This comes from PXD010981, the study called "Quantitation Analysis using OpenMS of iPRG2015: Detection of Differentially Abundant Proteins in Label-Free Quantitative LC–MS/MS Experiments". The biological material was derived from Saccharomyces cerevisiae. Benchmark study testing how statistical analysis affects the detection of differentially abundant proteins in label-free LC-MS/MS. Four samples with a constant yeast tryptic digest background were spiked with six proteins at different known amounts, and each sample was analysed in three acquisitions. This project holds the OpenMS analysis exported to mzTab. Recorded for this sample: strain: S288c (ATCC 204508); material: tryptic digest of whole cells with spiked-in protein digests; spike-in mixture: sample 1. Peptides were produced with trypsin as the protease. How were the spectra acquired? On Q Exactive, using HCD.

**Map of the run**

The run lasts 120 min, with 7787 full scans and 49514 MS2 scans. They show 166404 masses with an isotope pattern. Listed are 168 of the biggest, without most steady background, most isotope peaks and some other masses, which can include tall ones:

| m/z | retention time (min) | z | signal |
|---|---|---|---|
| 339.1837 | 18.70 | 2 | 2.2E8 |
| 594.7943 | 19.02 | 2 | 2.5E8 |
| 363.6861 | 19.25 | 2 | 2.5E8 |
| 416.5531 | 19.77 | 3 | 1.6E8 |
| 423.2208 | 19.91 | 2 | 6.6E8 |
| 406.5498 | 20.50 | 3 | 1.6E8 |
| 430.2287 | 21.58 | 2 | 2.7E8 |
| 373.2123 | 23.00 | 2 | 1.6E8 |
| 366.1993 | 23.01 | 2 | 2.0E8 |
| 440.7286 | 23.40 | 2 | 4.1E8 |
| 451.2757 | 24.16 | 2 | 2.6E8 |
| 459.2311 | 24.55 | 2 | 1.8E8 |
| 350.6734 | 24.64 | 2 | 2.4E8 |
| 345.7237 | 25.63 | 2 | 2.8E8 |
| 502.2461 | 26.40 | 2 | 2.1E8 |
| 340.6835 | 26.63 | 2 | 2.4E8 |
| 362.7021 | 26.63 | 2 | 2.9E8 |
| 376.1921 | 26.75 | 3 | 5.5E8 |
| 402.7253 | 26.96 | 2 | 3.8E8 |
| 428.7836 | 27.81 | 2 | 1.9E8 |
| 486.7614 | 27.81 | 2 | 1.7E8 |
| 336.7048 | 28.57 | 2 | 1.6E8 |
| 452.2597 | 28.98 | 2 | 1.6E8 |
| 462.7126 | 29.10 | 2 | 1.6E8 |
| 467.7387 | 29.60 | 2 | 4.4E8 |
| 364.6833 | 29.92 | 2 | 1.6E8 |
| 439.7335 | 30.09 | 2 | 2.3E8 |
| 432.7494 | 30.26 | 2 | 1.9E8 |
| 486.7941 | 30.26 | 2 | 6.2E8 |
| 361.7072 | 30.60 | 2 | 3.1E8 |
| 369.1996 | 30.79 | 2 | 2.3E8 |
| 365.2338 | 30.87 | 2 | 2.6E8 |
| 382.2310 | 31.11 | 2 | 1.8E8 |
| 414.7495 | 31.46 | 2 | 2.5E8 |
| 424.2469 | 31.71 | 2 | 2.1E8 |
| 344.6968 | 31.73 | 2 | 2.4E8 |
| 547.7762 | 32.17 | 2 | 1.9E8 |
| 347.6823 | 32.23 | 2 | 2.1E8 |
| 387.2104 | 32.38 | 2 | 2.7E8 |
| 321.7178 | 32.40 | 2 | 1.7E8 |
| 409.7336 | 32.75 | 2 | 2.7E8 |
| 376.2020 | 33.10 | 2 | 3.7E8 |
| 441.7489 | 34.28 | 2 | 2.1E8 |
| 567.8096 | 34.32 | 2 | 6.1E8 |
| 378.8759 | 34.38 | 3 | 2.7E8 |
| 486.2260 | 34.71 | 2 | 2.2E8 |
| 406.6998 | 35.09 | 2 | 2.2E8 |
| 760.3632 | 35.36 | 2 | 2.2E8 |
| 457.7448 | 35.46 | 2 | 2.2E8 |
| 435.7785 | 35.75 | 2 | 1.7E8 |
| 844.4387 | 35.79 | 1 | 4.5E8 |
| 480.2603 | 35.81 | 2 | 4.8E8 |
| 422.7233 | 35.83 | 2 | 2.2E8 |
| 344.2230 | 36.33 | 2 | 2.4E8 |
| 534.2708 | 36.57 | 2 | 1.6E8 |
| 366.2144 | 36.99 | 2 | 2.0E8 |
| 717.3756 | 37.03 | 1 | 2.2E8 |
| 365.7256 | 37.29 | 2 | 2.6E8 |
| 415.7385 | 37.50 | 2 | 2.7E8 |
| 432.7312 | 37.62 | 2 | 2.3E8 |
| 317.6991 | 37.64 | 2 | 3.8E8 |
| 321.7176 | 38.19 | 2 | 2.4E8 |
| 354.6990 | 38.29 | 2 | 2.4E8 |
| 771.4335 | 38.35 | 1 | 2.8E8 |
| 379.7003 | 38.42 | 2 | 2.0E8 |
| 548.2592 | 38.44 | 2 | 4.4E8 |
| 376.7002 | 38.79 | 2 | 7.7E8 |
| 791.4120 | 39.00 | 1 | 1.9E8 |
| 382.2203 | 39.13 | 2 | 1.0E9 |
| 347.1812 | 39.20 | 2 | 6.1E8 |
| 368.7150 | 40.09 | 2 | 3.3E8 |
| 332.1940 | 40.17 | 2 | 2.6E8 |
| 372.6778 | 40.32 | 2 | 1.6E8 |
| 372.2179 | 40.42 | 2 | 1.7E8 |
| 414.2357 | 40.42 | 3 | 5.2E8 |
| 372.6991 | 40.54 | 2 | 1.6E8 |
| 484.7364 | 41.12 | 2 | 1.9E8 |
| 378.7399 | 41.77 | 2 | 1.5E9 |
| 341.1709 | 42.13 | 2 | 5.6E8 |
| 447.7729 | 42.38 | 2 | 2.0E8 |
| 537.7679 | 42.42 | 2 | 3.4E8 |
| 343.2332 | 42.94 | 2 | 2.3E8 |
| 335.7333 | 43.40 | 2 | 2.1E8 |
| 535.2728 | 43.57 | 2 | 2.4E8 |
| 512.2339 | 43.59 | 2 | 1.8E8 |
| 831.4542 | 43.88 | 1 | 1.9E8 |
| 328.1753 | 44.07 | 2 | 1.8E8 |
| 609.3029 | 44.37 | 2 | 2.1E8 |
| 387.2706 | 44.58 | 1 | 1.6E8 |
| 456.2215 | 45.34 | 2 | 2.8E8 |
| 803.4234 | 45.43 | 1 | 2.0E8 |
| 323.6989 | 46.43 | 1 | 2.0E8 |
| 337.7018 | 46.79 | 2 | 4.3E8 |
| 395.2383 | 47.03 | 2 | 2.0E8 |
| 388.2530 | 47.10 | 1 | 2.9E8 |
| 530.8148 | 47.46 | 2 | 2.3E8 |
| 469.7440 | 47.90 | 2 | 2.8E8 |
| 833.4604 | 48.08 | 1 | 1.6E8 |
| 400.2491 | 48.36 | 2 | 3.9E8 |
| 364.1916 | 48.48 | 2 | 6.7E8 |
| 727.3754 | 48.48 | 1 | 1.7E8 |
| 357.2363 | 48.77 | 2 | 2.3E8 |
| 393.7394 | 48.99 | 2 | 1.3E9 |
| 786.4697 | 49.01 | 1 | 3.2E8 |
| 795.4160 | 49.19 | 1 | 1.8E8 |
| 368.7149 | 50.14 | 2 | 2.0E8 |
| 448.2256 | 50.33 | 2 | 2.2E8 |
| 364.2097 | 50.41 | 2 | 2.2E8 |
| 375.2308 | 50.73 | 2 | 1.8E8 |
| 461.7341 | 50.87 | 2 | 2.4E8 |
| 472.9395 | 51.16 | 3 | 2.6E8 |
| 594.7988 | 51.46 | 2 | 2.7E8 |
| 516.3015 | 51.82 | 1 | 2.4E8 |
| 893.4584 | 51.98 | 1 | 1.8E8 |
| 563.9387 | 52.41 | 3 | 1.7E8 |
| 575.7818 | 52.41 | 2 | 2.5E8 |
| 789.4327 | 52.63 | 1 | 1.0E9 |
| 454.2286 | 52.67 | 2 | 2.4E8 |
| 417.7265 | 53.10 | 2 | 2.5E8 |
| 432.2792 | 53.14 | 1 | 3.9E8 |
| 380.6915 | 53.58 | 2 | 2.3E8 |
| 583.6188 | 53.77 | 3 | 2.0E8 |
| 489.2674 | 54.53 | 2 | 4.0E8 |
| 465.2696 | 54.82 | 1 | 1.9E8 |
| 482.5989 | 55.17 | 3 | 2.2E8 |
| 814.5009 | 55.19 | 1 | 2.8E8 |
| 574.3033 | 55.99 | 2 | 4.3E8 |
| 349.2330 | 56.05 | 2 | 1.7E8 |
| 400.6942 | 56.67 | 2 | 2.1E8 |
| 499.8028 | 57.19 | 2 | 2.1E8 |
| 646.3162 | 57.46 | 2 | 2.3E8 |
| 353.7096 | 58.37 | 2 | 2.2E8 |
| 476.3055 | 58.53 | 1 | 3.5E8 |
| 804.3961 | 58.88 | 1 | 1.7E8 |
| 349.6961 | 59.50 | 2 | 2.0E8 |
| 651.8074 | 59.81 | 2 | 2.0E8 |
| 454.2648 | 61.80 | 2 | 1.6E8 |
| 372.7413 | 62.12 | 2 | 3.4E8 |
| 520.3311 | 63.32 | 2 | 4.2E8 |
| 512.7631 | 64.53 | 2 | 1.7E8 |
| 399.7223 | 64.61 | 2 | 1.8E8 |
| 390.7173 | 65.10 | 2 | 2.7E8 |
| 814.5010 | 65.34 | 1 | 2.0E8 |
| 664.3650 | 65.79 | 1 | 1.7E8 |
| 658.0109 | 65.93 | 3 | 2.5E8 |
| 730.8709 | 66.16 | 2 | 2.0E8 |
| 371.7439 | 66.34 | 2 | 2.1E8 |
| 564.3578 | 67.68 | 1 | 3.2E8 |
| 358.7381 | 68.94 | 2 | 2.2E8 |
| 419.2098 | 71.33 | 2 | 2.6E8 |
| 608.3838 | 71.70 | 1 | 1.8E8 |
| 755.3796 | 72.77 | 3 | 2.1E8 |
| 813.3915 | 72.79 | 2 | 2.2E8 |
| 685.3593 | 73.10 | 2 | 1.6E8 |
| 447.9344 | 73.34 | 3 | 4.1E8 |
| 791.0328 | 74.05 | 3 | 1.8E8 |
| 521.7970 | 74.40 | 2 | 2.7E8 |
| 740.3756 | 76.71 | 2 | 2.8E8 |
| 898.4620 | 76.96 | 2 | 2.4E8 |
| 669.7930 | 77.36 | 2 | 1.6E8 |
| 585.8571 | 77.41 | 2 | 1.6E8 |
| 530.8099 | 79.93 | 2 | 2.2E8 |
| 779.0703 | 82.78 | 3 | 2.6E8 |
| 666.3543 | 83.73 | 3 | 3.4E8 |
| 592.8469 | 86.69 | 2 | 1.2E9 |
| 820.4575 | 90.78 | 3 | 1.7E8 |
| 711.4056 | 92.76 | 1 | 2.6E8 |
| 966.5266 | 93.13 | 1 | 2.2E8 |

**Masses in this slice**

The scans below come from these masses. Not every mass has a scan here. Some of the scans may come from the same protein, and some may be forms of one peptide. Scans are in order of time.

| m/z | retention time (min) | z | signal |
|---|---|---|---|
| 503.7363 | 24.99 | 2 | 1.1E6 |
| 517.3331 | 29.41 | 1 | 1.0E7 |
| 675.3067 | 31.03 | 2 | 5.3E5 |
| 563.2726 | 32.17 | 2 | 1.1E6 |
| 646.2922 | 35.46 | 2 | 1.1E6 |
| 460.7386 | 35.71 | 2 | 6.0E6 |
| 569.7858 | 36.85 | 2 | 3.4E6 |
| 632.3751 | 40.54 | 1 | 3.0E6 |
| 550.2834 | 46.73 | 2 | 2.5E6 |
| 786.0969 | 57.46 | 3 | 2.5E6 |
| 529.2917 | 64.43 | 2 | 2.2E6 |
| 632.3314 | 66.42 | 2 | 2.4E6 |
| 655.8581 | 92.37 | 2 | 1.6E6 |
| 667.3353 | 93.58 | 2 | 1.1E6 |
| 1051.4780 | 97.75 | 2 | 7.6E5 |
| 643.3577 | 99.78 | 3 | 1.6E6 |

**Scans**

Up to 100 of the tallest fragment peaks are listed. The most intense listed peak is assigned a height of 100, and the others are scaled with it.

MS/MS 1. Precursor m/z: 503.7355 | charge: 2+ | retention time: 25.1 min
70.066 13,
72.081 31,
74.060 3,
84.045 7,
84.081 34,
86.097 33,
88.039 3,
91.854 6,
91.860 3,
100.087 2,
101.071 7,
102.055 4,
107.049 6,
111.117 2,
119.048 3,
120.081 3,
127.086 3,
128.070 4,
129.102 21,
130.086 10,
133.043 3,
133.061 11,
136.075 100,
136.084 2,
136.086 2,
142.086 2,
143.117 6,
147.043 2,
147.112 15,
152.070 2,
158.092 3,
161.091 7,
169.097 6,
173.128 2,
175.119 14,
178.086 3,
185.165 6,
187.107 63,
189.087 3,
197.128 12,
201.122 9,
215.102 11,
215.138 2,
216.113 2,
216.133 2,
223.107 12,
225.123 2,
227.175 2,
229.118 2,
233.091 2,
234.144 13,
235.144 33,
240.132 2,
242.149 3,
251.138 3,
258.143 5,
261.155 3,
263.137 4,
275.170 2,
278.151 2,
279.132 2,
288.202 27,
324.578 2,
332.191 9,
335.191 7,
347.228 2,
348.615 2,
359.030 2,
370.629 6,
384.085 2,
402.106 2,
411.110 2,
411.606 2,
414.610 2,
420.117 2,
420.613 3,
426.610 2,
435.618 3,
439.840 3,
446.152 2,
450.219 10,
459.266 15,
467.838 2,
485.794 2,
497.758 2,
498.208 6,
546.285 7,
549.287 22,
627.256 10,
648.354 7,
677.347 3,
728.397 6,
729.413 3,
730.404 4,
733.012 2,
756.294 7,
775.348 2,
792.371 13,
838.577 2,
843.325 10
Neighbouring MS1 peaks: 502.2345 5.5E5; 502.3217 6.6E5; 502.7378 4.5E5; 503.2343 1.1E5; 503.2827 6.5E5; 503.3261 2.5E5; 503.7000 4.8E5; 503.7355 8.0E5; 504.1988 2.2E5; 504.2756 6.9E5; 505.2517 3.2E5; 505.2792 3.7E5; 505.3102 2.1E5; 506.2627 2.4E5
Suggested sequence: DVDNDTLSK
Certainty: 70%
Labelled peaks: imm. V at 72.081; imm. T at 74.060; imm. K-NH3 at 84.081; imm. L/I at 86.097; a1 at 88.039; y1-H2O at 129.102; y1-NH3 at 130.086; y1 at 147.112; a2 at 187.107; b2 at 215.102; y2-H2O at 216.133; y2 at 234.144; y3 at 347.228; internal DNDT at 446.152; y6 at 677.347; y7-NH3 at 775.348; y7 at 792.371

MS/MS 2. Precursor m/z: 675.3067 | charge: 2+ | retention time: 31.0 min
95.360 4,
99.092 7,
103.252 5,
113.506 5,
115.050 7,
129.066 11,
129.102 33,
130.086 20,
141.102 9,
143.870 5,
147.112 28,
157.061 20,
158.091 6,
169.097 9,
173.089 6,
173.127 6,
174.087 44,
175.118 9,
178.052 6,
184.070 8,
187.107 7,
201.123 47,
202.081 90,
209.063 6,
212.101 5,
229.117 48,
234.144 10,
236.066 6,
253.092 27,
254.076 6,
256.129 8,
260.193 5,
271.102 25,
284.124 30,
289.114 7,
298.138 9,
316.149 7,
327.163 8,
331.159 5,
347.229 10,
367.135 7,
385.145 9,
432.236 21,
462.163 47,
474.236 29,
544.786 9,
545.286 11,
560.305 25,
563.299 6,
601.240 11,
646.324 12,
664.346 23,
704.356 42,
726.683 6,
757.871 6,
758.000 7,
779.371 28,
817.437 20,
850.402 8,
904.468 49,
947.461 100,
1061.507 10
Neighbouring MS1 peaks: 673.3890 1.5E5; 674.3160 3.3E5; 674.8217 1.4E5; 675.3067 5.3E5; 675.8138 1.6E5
Suggested sequence: NSSNPADTTDLSK
Certainty: 90%
Labelled peaks: y1-H2O at 129.102; y1-NH3 at 130.086; internal PA-CO at 141.102; y1 at 147.112; internal PA at 169.097; internal LS-CO at 173.127; a2 at 174.087; b2-H2O at 184.070; internal LS at 201.123; b2 at 202.081; internal NP at 212.101; internal DL at 229.117; y2 at 234.144; b3-H2O at 271.102; internal PAD at 284.124; b3 at 289.114; internal DLS-H2O at 298.138; internal DLS at 316.149; y3 at 347.229; b4-H2O at 385.145; y9^2+ at 474.236; y5-H2O at 545.286; y5 at 563.299; internal PADTTD at 601.240; y6 at 664.346; y7 at 779.371; y8 at 850.402; y9 at 947.461; y10 at 1061.507

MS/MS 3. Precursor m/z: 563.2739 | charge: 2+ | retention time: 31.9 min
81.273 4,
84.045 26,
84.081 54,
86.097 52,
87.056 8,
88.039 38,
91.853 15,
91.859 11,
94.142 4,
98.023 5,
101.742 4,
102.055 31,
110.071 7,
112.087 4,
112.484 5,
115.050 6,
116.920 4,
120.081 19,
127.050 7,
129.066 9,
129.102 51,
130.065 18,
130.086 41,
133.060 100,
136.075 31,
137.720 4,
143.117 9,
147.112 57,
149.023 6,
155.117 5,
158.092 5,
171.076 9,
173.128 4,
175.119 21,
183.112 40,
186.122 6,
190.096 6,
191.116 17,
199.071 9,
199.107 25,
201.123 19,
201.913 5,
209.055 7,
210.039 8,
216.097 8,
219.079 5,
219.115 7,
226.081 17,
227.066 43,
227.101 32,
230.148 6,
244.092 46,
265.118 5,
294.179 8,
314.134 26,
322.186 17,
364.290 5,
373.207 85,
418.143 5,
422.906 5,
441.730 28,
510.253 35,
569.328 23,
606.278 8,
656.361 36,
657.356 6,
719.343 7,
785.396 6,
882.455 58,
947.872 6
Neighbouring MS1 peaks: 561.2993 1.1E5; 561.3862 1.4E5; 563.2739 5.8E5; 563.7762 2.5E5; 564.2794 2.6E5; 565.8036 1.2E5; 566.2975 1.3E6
Suggested sequence: DQPESPVPEK
Certainty: 99%
Labelled peaks: imm. E-H2O at 84.045; imm. K-NH3 at 84.081; a1 at 88.039; imm. E at 102.055; y1-H2O at 129.102; y1-NH3 at 130.086; y1 at 147.112; a2 at 216.097; b2-H2O at 226.081; b2-NH3 at 227.066; b2 at 244.092; internal PVP at 294.179; internal PES at 314.134; y3 at 373.207; y8^2+ at 441.730; internal PESPV at 510.253; y5 at 569.328; y6 at 656.361; y7 at 785.396; y8 at 882.455

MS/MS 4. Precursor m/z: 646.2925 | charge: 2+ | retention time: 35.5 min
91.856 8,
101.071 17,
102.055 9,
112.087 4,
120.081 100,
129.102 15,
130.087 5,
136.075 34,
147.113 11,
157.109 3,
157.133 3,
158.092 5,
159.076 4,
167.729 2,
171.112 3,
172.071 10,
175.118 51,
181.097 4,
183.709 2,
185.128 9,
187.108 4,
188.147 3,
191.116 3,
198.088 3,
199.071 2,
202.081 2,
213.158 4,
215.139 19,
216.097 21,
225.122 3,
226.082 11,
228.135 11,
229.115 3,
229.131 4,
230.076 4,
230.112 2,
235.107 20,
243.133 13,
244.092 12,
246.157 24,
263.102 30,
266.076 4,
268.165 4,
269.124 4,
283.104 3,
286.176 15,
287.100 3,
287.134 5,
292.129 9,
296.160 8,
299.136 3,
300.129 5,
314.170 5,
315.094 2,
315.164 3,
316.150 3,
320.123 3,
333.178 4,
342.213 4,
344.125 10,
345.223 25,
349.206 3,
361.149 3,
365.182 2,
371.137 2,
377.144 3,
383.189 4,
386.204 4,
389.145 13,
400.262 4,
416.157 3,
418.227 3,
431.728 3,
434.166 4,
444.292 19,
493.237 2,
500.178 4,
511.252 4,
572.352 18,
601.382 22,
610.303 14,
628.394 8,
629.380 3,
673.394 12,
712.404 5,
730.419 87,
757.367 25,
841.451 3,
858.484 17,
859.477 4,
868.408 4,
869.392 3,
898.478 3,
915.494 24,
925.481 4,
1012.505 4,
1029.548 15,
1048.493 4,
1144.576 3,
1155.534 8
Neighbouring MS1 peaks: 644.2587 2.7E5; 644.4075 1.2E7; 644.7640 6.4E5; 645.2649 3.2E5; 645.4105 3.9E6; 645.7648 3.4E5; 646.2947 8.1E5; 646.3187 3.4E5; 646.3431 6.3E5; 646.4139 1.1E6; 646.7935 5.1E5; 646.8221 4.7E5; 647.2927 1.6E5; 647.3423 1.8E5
Suggested sequence: ENYQFSSSTTK
Certainty: 75%
Labelled peaks: imm. Q at 101.071; a1 at 102.055; imm. F at 120.081; y1-H2O at 129.102; y1-NH3 at 130.087; imm. Y at 136.075; y1 at 147.113; a2 at 216.097; b2-H2O at 226.082; b2 at 244.092; y3 at 349.206; b3-H2O at 389.145; y4-H2O at 418.227; y6 at 610.303; y7 at 757.367; y8-NH3 at 868.408; y9 at 1048.493
Likely interfering peptide: FDNGQGTQVVAR, charge 2, m/z 646.32; its peaks: y1 at 175.118; y2 at 246.157; b2 at 263.102; y3 at 345.223; b3 at 377.144; b4 at 434.166; y4 at 444.292; y5 at 572.352; y6 at 673.394; y7 at 730.419; y8 at 858.484; y9 at 915.494; y10 at 1029.548; y11 at 1144.576

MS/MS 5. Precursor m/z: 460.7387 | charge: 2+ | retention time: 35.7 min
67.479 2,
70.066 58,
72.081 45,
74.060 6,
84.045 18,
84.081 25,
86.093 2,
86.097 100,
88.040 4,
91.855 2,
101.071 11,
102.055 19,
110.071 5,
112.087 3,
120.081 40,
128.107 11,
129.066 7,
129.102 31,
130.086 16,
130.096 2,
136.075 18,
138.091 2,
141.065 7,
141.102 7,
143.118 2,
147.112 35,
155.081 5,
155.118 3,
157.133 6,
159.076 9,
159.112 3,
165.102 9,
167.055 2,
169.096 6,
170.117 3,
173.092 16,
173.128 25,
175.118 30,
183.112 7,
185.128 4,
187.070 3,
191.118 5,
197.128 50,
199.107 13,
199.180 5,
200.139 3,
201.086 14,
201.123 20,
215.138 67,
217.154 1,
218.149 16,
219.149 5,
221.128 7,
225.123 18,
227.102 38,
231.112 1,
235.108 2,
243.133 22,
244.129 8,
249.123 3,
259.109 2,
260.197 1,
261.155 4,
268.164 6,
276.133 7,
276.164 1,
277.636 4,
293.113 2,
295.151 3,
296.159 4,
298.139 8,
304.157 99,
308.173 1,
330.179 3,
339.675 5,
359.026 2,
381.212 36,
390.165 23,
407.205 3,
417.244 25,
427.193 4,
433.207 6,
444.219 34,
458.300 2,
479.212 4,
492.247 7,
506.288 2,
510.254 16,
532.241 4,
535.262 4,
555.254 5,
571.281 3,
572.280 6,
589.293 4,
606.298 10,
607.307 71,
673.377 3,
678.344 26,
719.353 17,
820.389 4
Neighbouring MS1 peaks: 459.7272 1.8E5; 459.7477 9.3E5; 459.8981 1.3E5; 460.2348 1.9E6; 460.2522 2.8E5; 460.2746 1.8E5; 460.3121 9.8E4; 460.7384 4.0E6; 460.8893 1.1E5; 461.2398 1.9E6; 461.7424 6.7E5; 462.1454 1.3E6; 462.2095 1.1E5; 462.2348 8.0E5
Suggested sequence: ELAPEYAK
Certainty: 99%
Labelled peaks: imm. P at 70.066; imm. E-H2O at 84.045; imm. K-NH3 at 84.081; imm. L/I at 86.097; a1 at 102.055; y1-H2O at 129.102; y1-NH3 at 130.086; imm. Y at 136.075; internal AP-CO at 141.102; y1 at 147.112; internal LA-CO at 157.133; internal AP at 169.096; internal LA at 185.128; internal PE-CO at 199.107; y2-H2O at 200.139; y2-NH3 at 201.123; a2 at 215.138; y2 at 218.149; b2-H2O at 225.123; internal PE at 227.102; internal YA at 235.108; b2 at 243.133; internal EY at 293.113; y5-H2O^2+ at 295.151; b3-H2O at 296.159; internal APE at 298.139; y5^2+ at 304.157; y6^2+ at 339.675; y3 at 381.212; internal PEY at 390.165; y4-H2O at 492.247; y4 at 510.254; y5-H2O at 589.293; y5 at 607.307; y6 at 678.344

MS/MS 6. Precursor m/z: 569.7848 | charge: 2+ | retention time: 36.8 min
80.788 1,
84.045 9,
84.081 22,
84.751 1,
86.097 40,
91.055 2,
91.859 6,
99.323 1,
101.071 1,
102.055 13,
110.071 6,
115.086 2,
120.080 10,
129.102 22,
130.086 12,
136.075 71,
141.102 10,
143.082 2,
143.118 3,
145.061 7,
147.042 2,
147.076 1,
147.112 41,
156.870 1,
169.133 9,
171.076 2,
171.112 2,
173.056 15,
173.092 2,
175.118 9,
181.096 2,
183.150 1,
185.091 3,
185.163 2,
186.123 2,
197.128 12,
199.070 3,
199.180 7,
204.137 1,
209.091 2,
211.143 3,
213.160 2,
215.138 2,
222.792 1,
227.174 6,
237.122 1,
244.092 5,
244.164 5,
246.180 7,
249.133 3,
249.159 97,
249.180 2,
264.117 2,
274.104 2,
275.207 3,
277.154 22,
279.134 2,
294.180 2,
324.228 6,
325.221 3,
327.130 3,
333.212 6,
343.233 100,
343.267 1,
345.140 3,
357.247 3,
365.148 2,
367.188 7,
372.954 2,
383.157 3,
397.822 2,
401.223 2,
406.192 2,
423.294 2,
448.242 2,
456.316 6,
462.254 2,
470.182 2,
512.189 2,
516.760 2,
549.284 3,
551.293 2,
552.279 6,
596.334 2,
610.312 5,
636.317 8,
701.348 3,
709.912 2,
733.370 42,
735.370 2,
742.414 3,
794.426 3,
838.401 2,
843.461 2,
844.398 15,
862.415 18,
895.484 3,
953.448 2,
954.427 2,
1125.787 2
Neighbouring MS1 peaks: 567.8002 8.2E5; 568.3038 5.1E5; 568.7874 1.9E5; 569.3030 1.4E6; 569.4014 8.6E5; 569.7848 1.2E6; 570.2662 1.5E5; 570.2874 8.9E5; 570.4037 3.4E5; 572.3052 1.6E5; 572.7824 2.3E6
Suggested sequence: YIEPSSESVK
Certainty: 99%
Labelled peaks: imm. E-H2O at 84.045; imm. K-NH3 at 84.081; imm. L/I at 86.097; imm. E at 102.055; y1-H2O at 129.102; y1-NH3 at 130.086; imm. Y at 136.075; y1 at 147.112; internal PS at 185.091; y2 at 246.180; a2 at 249.159; b2 at 277.154; y3 at 333.212; y7^2+ at 367.188; b3 at 406.192; y4 at 462.254; y5 at 549.284; y6 at 636.317; y7 at 733.370; y8-H2O at 844.398; y8 at 862.415

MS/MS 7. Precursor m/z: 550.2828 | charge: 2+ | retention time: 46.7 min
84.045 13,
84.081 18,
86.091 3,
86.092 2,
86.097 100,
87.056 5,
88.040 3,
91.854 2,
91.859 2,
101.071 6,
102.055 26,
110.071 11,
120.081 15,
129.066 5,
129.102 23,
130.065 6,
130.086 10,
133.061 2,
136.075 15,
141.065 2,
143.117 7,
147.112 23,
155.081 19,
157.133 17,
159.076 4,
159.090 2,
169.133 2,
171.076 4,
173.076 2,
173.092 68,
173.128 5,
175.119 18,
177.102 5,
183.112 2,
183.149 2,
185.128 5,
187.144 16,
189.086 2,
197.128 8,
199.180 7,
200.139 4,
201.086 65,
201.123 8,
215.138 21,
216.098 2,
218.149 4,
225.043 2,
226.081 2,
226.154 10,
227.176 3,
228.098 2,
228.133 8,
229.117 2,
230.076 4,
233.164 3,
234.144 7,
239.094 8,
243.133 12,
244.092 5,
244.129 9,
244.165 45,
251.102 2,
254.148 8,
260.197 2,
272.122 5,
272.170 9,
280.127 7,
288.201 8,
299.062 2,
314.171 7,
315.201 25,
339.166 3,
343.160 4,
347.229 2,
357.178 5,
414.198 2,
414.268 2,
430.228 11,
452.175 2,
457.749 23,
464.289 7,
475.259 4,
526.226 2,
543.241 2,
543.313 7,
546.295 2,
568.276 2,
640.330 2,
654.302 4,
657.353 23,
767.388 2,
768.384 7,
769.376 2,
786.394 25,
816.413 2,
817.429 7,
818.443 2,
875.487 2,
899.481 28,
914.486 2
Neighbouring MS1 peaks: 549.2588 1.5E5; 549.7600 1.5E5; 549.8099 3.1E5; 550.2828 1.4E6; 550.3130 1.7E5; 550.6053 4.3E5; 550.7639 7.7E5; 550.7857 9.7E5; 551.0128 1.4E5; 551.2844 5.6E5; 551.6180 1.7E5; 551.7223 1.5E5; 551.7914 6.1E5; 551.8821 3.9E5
Suggested sequence: AELENLDAPK
Certainty: 99%
Labelled peaks: imm. E-H2O at 84.045; imm. K-NH3 at 84.081; imm. L/I at 86.097; imm. N at 87.056; imm. D at 88.040; imm. E at 102.055; y1-H2O at 129.102; y1-NH3 at 130.086; y1 at 147.112; a2 at 173.092; internal NL-CO at 200.139; b2 at 201.086; internal LD-CO at 201.123; internal EL-CO at 215.138; internal EN-CO at 216.098; internal EN-H2O at 226.081; y2-H2O at 226.154; internal NL at 228.133; internal LD at 229.117; internal EL at 243.133; internal EN at 244.092; y2 at 244.165; b3 at 314.171; y3 at 315.201; internal LEN-H2O at 339.166; internal NLD at 343.160; internal LEN at 357.178; internal NLDA at 414.198; y4 at 430.228; y5 at 543.313; y6-NH3 at 640.330; y6 at 657.353; y7-H2O at 768.384; y7-NH3 at 769.376; y7 at 786.394; y8 at 899.481

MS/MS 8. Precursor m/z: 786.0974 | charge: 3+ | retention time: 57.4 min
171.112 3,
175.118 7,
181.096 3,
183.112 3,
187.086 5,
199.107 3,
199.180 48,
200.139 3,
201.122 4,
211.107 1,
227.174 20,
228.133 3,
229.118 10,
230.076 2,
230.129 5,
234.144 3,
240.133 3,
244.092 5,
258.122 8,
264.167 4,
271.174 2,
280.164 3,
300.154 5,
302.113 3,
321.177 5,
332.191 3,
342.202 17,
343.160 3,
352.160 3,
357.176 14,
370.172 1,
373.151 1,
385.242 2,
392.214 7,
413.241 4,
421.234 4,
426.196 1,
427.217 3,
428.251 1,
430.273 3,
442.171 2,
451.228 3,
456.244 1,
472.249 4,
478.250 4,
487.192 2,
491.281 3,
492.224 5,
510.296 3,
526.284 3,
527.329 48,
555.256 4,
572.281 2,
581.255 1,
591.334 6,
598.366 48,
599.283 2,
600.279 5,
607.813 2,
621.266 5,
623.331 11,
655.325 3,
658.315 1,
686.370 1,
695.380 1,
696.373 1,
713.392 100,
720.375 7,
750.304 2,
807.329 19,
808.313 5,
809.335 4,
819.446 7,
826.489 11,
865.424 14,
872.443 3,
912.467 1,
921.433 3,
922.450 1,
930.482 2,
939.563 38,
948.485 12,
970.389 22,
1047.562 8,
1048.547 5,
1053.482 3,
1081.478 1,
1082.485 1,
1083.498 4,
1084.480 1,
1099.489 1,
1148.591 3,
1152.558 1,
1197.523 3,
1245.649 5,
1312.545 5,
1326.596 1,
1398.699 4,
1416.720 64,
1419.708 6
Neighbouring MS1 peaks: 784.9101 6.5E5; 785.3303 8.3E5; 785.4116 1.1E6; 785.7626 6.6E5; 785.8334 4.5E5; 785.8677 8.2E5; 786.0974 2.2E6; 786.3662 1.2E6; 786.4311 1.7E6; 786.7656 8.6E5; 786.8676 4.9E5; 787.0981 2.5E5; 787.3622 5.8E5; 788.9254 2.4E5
Suggested sequence: unidentified
A peptide near this m/z would explain some peaks: AWDNLYGEEC(cam)GQK, charge 2, m/z 785.33; its peaks: b2 at 258.122; y3 at 332.191; b3 at 373.151; b4 at 487.192; y4 at 492.224; b5 at 600.279; y5 at 621.266; y6 at 750.304; y7 at 807.329; y8 at 970.389; y10 at 1197.523; y11 at 1312.545

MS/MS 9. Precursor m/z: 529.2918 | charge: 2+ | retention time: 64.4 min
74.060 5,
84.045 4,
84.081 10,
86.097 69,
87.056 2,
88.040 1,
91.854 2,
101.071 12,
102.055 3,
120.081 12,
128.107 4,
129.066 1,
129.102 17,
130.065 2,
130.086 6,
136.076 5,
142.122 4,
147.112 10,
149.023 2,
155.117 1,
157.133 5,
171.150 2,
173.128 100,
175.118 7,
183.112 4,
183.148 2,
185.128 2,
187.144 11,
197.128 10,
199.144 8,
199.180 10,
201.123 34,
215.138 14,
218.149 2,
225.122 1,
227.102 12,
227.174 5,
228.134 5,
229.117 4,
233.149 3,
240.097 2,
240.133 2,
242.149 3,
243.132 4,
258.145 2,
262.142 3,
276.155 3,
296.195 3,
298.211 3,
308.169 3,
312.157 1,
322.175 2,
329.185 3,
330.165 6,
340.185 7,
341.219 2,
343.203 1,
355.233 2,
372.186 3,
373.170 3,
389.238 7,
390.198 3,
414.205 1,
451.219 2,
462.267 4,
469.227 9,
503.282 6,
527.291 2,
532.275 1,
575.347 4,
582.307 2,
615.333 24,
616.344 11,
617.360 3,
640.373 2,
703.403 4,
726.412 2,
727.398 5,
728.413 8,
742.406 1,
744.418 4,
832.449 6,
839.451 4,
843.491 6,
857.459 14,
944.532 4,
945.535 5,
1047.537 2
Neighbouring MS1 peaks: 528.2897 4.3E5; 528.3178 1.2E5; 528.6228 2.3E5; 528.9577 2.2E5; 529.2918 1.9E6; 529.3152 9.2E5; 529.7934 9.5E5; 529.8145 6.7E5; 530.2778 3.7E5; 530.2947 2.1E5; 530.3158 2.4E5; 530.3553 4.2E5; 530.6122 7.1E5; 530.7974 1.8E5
Suggested sequence: TVELPELEK
Certainty: 99%
Labelled peaks: a1 at 74.060; imm. E-H2O at 84.045; imm. K-NH3 at 84.081; imm. L/I at 86.097; imm. E at 102.055; y1-H2O at 129.102; y1-NH3 at 130.086; y1 at 147.112; a2 at 173.128; b2-H2O at 183.112; b2 at 201.123; internal EL-H2O at 225.122; internal PE at 227.102; internal VE at 229.117; internal EL at 243.132; y2-H2O at 258.145; y2 at 276.155; y5^2+ at 308.169; b3-H2O at 312.157; internal ELP-H2O at 322.175; b3 at 330.165; internal ELP at 340.185; y3 at 389.238; internal ELPE at 469.227; y5 at 615.333; y6 at 728.413; y7-H2O at 839.451; y7 at 857.459
Likely interfering peptide: ITVQLLQDK, charge 2, m/z 529.32; its peaks: b2 at 215.138; y3 at 390.198; y4 at 503.282; y6 at 744.418; y7 at 843.491; y8 at 944.532

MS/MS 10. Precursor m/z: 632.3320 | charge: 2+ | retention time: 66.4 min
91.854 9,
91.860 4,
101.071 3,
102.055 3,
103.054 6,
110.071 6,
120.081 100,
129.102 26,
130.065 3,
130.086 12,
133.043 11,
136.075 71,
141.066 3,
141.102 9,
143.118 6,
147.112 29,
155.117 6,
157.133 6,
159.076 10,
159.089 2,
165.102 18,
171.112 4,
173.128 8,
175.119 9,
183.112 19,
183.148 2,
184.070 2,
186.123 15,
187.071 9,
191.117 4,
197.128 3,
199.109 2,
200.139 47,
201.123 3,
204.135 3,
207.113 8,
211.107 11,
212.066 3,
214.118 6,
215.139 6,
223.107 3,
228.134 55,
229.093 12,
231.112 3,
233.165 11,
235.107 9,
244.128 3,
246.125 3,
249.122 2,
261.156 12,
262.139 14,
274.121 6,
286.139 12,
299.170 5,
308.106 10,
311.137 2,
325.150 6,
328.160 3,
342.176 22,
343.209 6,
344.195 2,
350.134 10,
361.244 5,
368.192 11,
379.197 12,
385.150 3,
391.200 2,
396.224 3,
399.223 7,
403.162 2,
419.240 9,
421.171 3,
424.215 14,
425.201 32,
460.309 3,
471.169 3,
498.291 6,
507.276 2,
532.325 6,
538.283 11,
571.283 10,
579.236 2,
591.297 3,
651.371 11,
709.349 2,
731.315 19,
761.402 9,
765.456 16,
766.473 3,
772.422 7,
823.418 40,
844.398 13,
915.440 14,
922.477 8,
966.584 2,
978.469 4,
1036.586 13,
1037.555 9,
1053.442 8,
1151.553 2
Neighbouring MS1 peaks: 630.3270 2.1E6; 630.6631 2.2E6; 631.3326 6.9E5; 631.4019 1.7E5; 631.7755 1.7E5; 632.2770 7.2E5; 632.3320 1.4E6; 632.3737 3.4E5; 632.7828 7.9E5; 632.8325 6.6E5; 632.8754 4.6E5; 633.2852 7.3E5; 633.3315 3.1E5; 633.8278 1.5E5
Suggested sequence: INNVGDLIYDK
Certainty: 99%
Labelled peaks: y1-H2O at 129.102; y1-NH3 at 130.086; imm. Y at 136.075; y1 at 147.112; a2 at 200.139; b2-NH3 at 211.107; b2 at 228.134; y2-H2O at 244.128; y2 at 262.139; internal GDL at 286.139; b3-NH3 at 325.150; internal NNV at 328.160; b3 at 342.176; internal GDLI at 399.223; b4-NH3 at 424.215; y3 at 425.201; y4 at 538.283; y5 at 651.371; b7-NH3 at 709.349; y7 at 823.418; y8 at 922.477

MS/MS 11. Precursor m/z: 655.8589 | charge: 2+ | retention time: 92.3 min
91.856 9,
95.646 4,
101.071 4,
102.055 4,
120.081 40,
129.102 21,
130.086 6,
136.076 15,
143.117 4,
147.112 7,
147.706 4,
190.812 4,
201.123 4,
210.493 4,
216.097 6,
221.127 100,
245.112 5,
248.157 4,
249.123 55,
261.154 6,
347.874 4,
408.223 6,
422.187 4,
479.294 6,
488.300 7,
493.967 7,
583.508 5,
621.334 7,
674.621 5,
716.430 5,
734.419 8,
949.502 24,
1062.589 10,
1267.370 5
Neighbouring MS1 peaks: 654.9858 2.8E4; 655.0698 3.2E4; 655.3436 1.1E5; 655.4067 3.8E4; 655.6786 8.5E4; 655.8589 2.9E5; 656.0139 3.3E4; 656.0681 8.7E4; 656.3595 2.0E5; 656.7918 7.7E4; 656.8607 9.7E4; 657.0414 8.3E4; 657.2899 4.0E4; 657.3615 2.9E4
Suggested sequence: TFLSQLNVFNK
Certainty: 99%
Labelled peaks: imm. Q at 101.071; imm. F at 120.081; y1-H2O at 129.102; y1-NH3 at 130.086; y1 at 147.112; internal LS at 201.123; internal SQ at 216.097; a2 at 221.127; b2 at 249.123; y2 at 261.154; y3 at 408.223; y5 at 621.334; y6 at 734.419; y8 at 949.502; y9 at 1062.589

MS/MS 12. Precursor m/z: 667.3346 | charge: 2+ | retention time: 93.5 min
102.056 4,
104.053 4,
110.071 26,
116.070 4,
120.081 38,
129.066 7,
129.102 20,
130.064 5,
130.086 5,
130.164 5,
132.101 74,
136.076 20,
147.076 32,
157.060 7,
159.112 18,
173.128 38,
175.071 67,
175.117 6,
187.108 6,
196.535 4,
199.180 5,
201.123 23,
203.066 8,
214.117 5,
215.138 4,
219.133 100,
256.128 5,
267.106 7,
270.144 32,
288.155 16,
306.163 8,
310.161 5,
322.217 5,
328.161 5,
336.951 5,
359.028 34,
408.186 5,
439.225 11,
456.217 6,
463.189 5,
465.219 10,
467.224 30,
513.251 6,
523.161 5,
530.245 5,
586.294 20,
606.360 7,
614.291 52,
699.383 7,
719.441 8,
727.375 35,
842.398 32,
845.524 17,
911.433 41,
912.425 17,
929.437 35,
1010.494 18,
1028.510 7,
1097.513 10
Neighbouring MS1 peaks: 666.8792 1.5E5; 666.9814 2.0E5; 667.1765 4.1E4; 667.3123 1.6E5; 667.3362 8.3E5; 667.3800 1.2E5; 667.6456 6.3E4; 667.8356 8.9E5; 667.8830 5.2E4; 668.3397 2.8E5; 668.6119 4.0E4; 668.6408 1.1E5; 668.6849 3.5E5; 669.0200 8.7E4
Suggested sequence: SLEHFIDSVSSL
Certainty: 99%
Labelled peaks: imm. E at 102.056; imm. H at 110.071; imm. F at 120.081; y1 at 132.101; internal SS-CO at 147.076; internal SS-H2O at 157.060; internal SV-CO at 159.112; a2 at 173.128; internal SS at 175.071; internal SV at 187.108; b2 at 201.123; internal DS at 203.066; y2 at 219.133; internal EH at 267.106; y3-H2O at 288.155; y3 at 306.163; a4 at 439.225; b8-H2O^2+ at 456.217; b8^2+ at 465.219; b4 at 467.224; a5 at 586.294; b5 at 614.291; a6 at 699.383; b6 at 727.375; b7 at 842.398; b8 at 929.437; b9-H2O at 1010.494; b9 at 1028.510; b10-H2O at 1097.513

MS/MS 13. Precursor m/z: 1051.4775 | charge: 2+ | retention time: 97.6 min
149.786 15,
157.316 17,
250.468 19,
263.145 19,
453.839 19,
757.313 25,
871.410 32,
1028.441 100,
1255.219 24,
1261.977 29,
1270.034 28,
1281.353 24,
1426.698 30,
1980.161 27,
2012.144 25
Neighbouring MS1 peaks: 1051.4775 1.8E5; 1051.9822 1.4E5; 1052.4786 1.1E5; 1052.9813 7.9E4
Suggested sequence: ASTSNSGAGDLIGTLGC(cam)DMFK
Certainty: 60%
Labelled peaks: y6 at 757.313; y9 at 1028.441; y13 at 1426.698

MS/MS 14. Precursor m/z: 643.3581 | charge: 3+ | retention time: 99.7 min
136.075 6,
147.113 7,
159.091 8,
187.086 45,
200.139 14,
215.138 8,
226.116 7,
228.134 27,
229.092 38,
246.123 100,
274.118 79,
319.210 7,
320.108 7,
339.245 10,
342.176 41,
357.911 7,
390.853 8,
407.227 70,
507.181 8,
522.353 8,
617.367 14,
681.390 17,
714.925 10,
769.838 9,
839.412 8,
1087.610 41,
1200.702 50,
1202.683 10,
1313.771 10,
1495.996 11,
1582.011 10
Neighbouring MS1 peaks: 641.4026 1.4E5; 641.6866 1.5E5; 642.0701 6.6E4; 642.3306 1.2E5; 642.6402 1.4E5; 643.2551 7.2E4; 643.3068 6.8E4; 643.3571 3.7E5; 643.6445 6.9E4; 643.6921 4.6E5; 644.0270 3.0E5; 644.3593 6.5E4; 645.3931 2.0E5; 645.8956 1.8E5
Suggested sequence: SWLNNIIDLNKPIPYK
Certainty: 90%
Labelled peaks: imm. Y at 136.075; y1 at 147.113; imm. W at 159.091; internal LN-CO at 200.139; internal LN at 228.134; internal NN at 229.092; a2 at 246.123; b2 at 274.118; internal LNN at 342.176; y3 at 407.227; y5 at 617.367; y9 at 1087.610; y10 at 1200.702; y11 at 1313.771

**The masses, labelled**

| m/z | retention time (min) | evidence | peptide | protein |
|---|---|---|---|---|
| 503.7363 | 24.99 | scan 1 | DVDNDTLSK (uncertain) | OCH1, if the peptide is right |
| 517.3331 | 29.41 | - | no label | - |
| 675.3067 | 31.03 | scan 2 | NSSNPADTTDLSK | YFR016C |
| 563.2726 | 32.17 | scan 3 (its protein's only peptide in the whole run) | DQPESPVPEK | NGL2 (rests on one peptide) |
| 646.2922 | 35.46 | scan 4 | ENYQFSSSTTK (uncertain) | MUP1, if the peptide is right |
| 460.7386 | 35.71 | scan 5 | ELAPEYAK | TRP4 |
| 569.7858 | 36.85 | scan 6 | YIEPSSESVK | YFR016C |
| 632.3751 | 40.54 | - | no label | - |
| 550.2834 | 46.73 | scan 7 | AELENLDAPK | YFR016C |
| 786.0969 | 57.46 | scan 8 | no label | - |
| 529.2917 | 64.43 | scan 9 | TVELPELEK | YFR016C |
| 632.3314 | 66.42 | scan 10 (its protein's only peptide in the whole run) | INNVGDLIYDK | HNT2 (rests on one peptide) |
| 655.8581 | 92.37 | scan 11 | TFLSQLNVFNK | MUP1 |
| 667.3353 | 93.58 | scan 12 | SLEHFIDSVSSL | TRP4 |
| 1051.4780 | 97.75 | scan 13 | ASTSNSGAGDLIGTLGC(cam)DMFK (uncertain) | TRP4, if the peptide is right |
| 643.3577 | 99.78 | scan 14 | SWLNNIIDLNKPIPYK | OCH1 |

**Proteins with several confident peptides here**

- Scans 2, 6, 7 and 9: 4 peptides of Uncharacterized protein YFR016C (YFR016C, P43597). These scans cover residues 200-212, 802-811, 833-842 and 981-989 of its 1233 residues.
- Scans 5 and 12: 2 peptides of Anthranilate phosphoribosyltransferase (TRP4, P07285). These scans cover residues 230-237 and 369-380 of its 380 residues. Scan 13 may belong here too.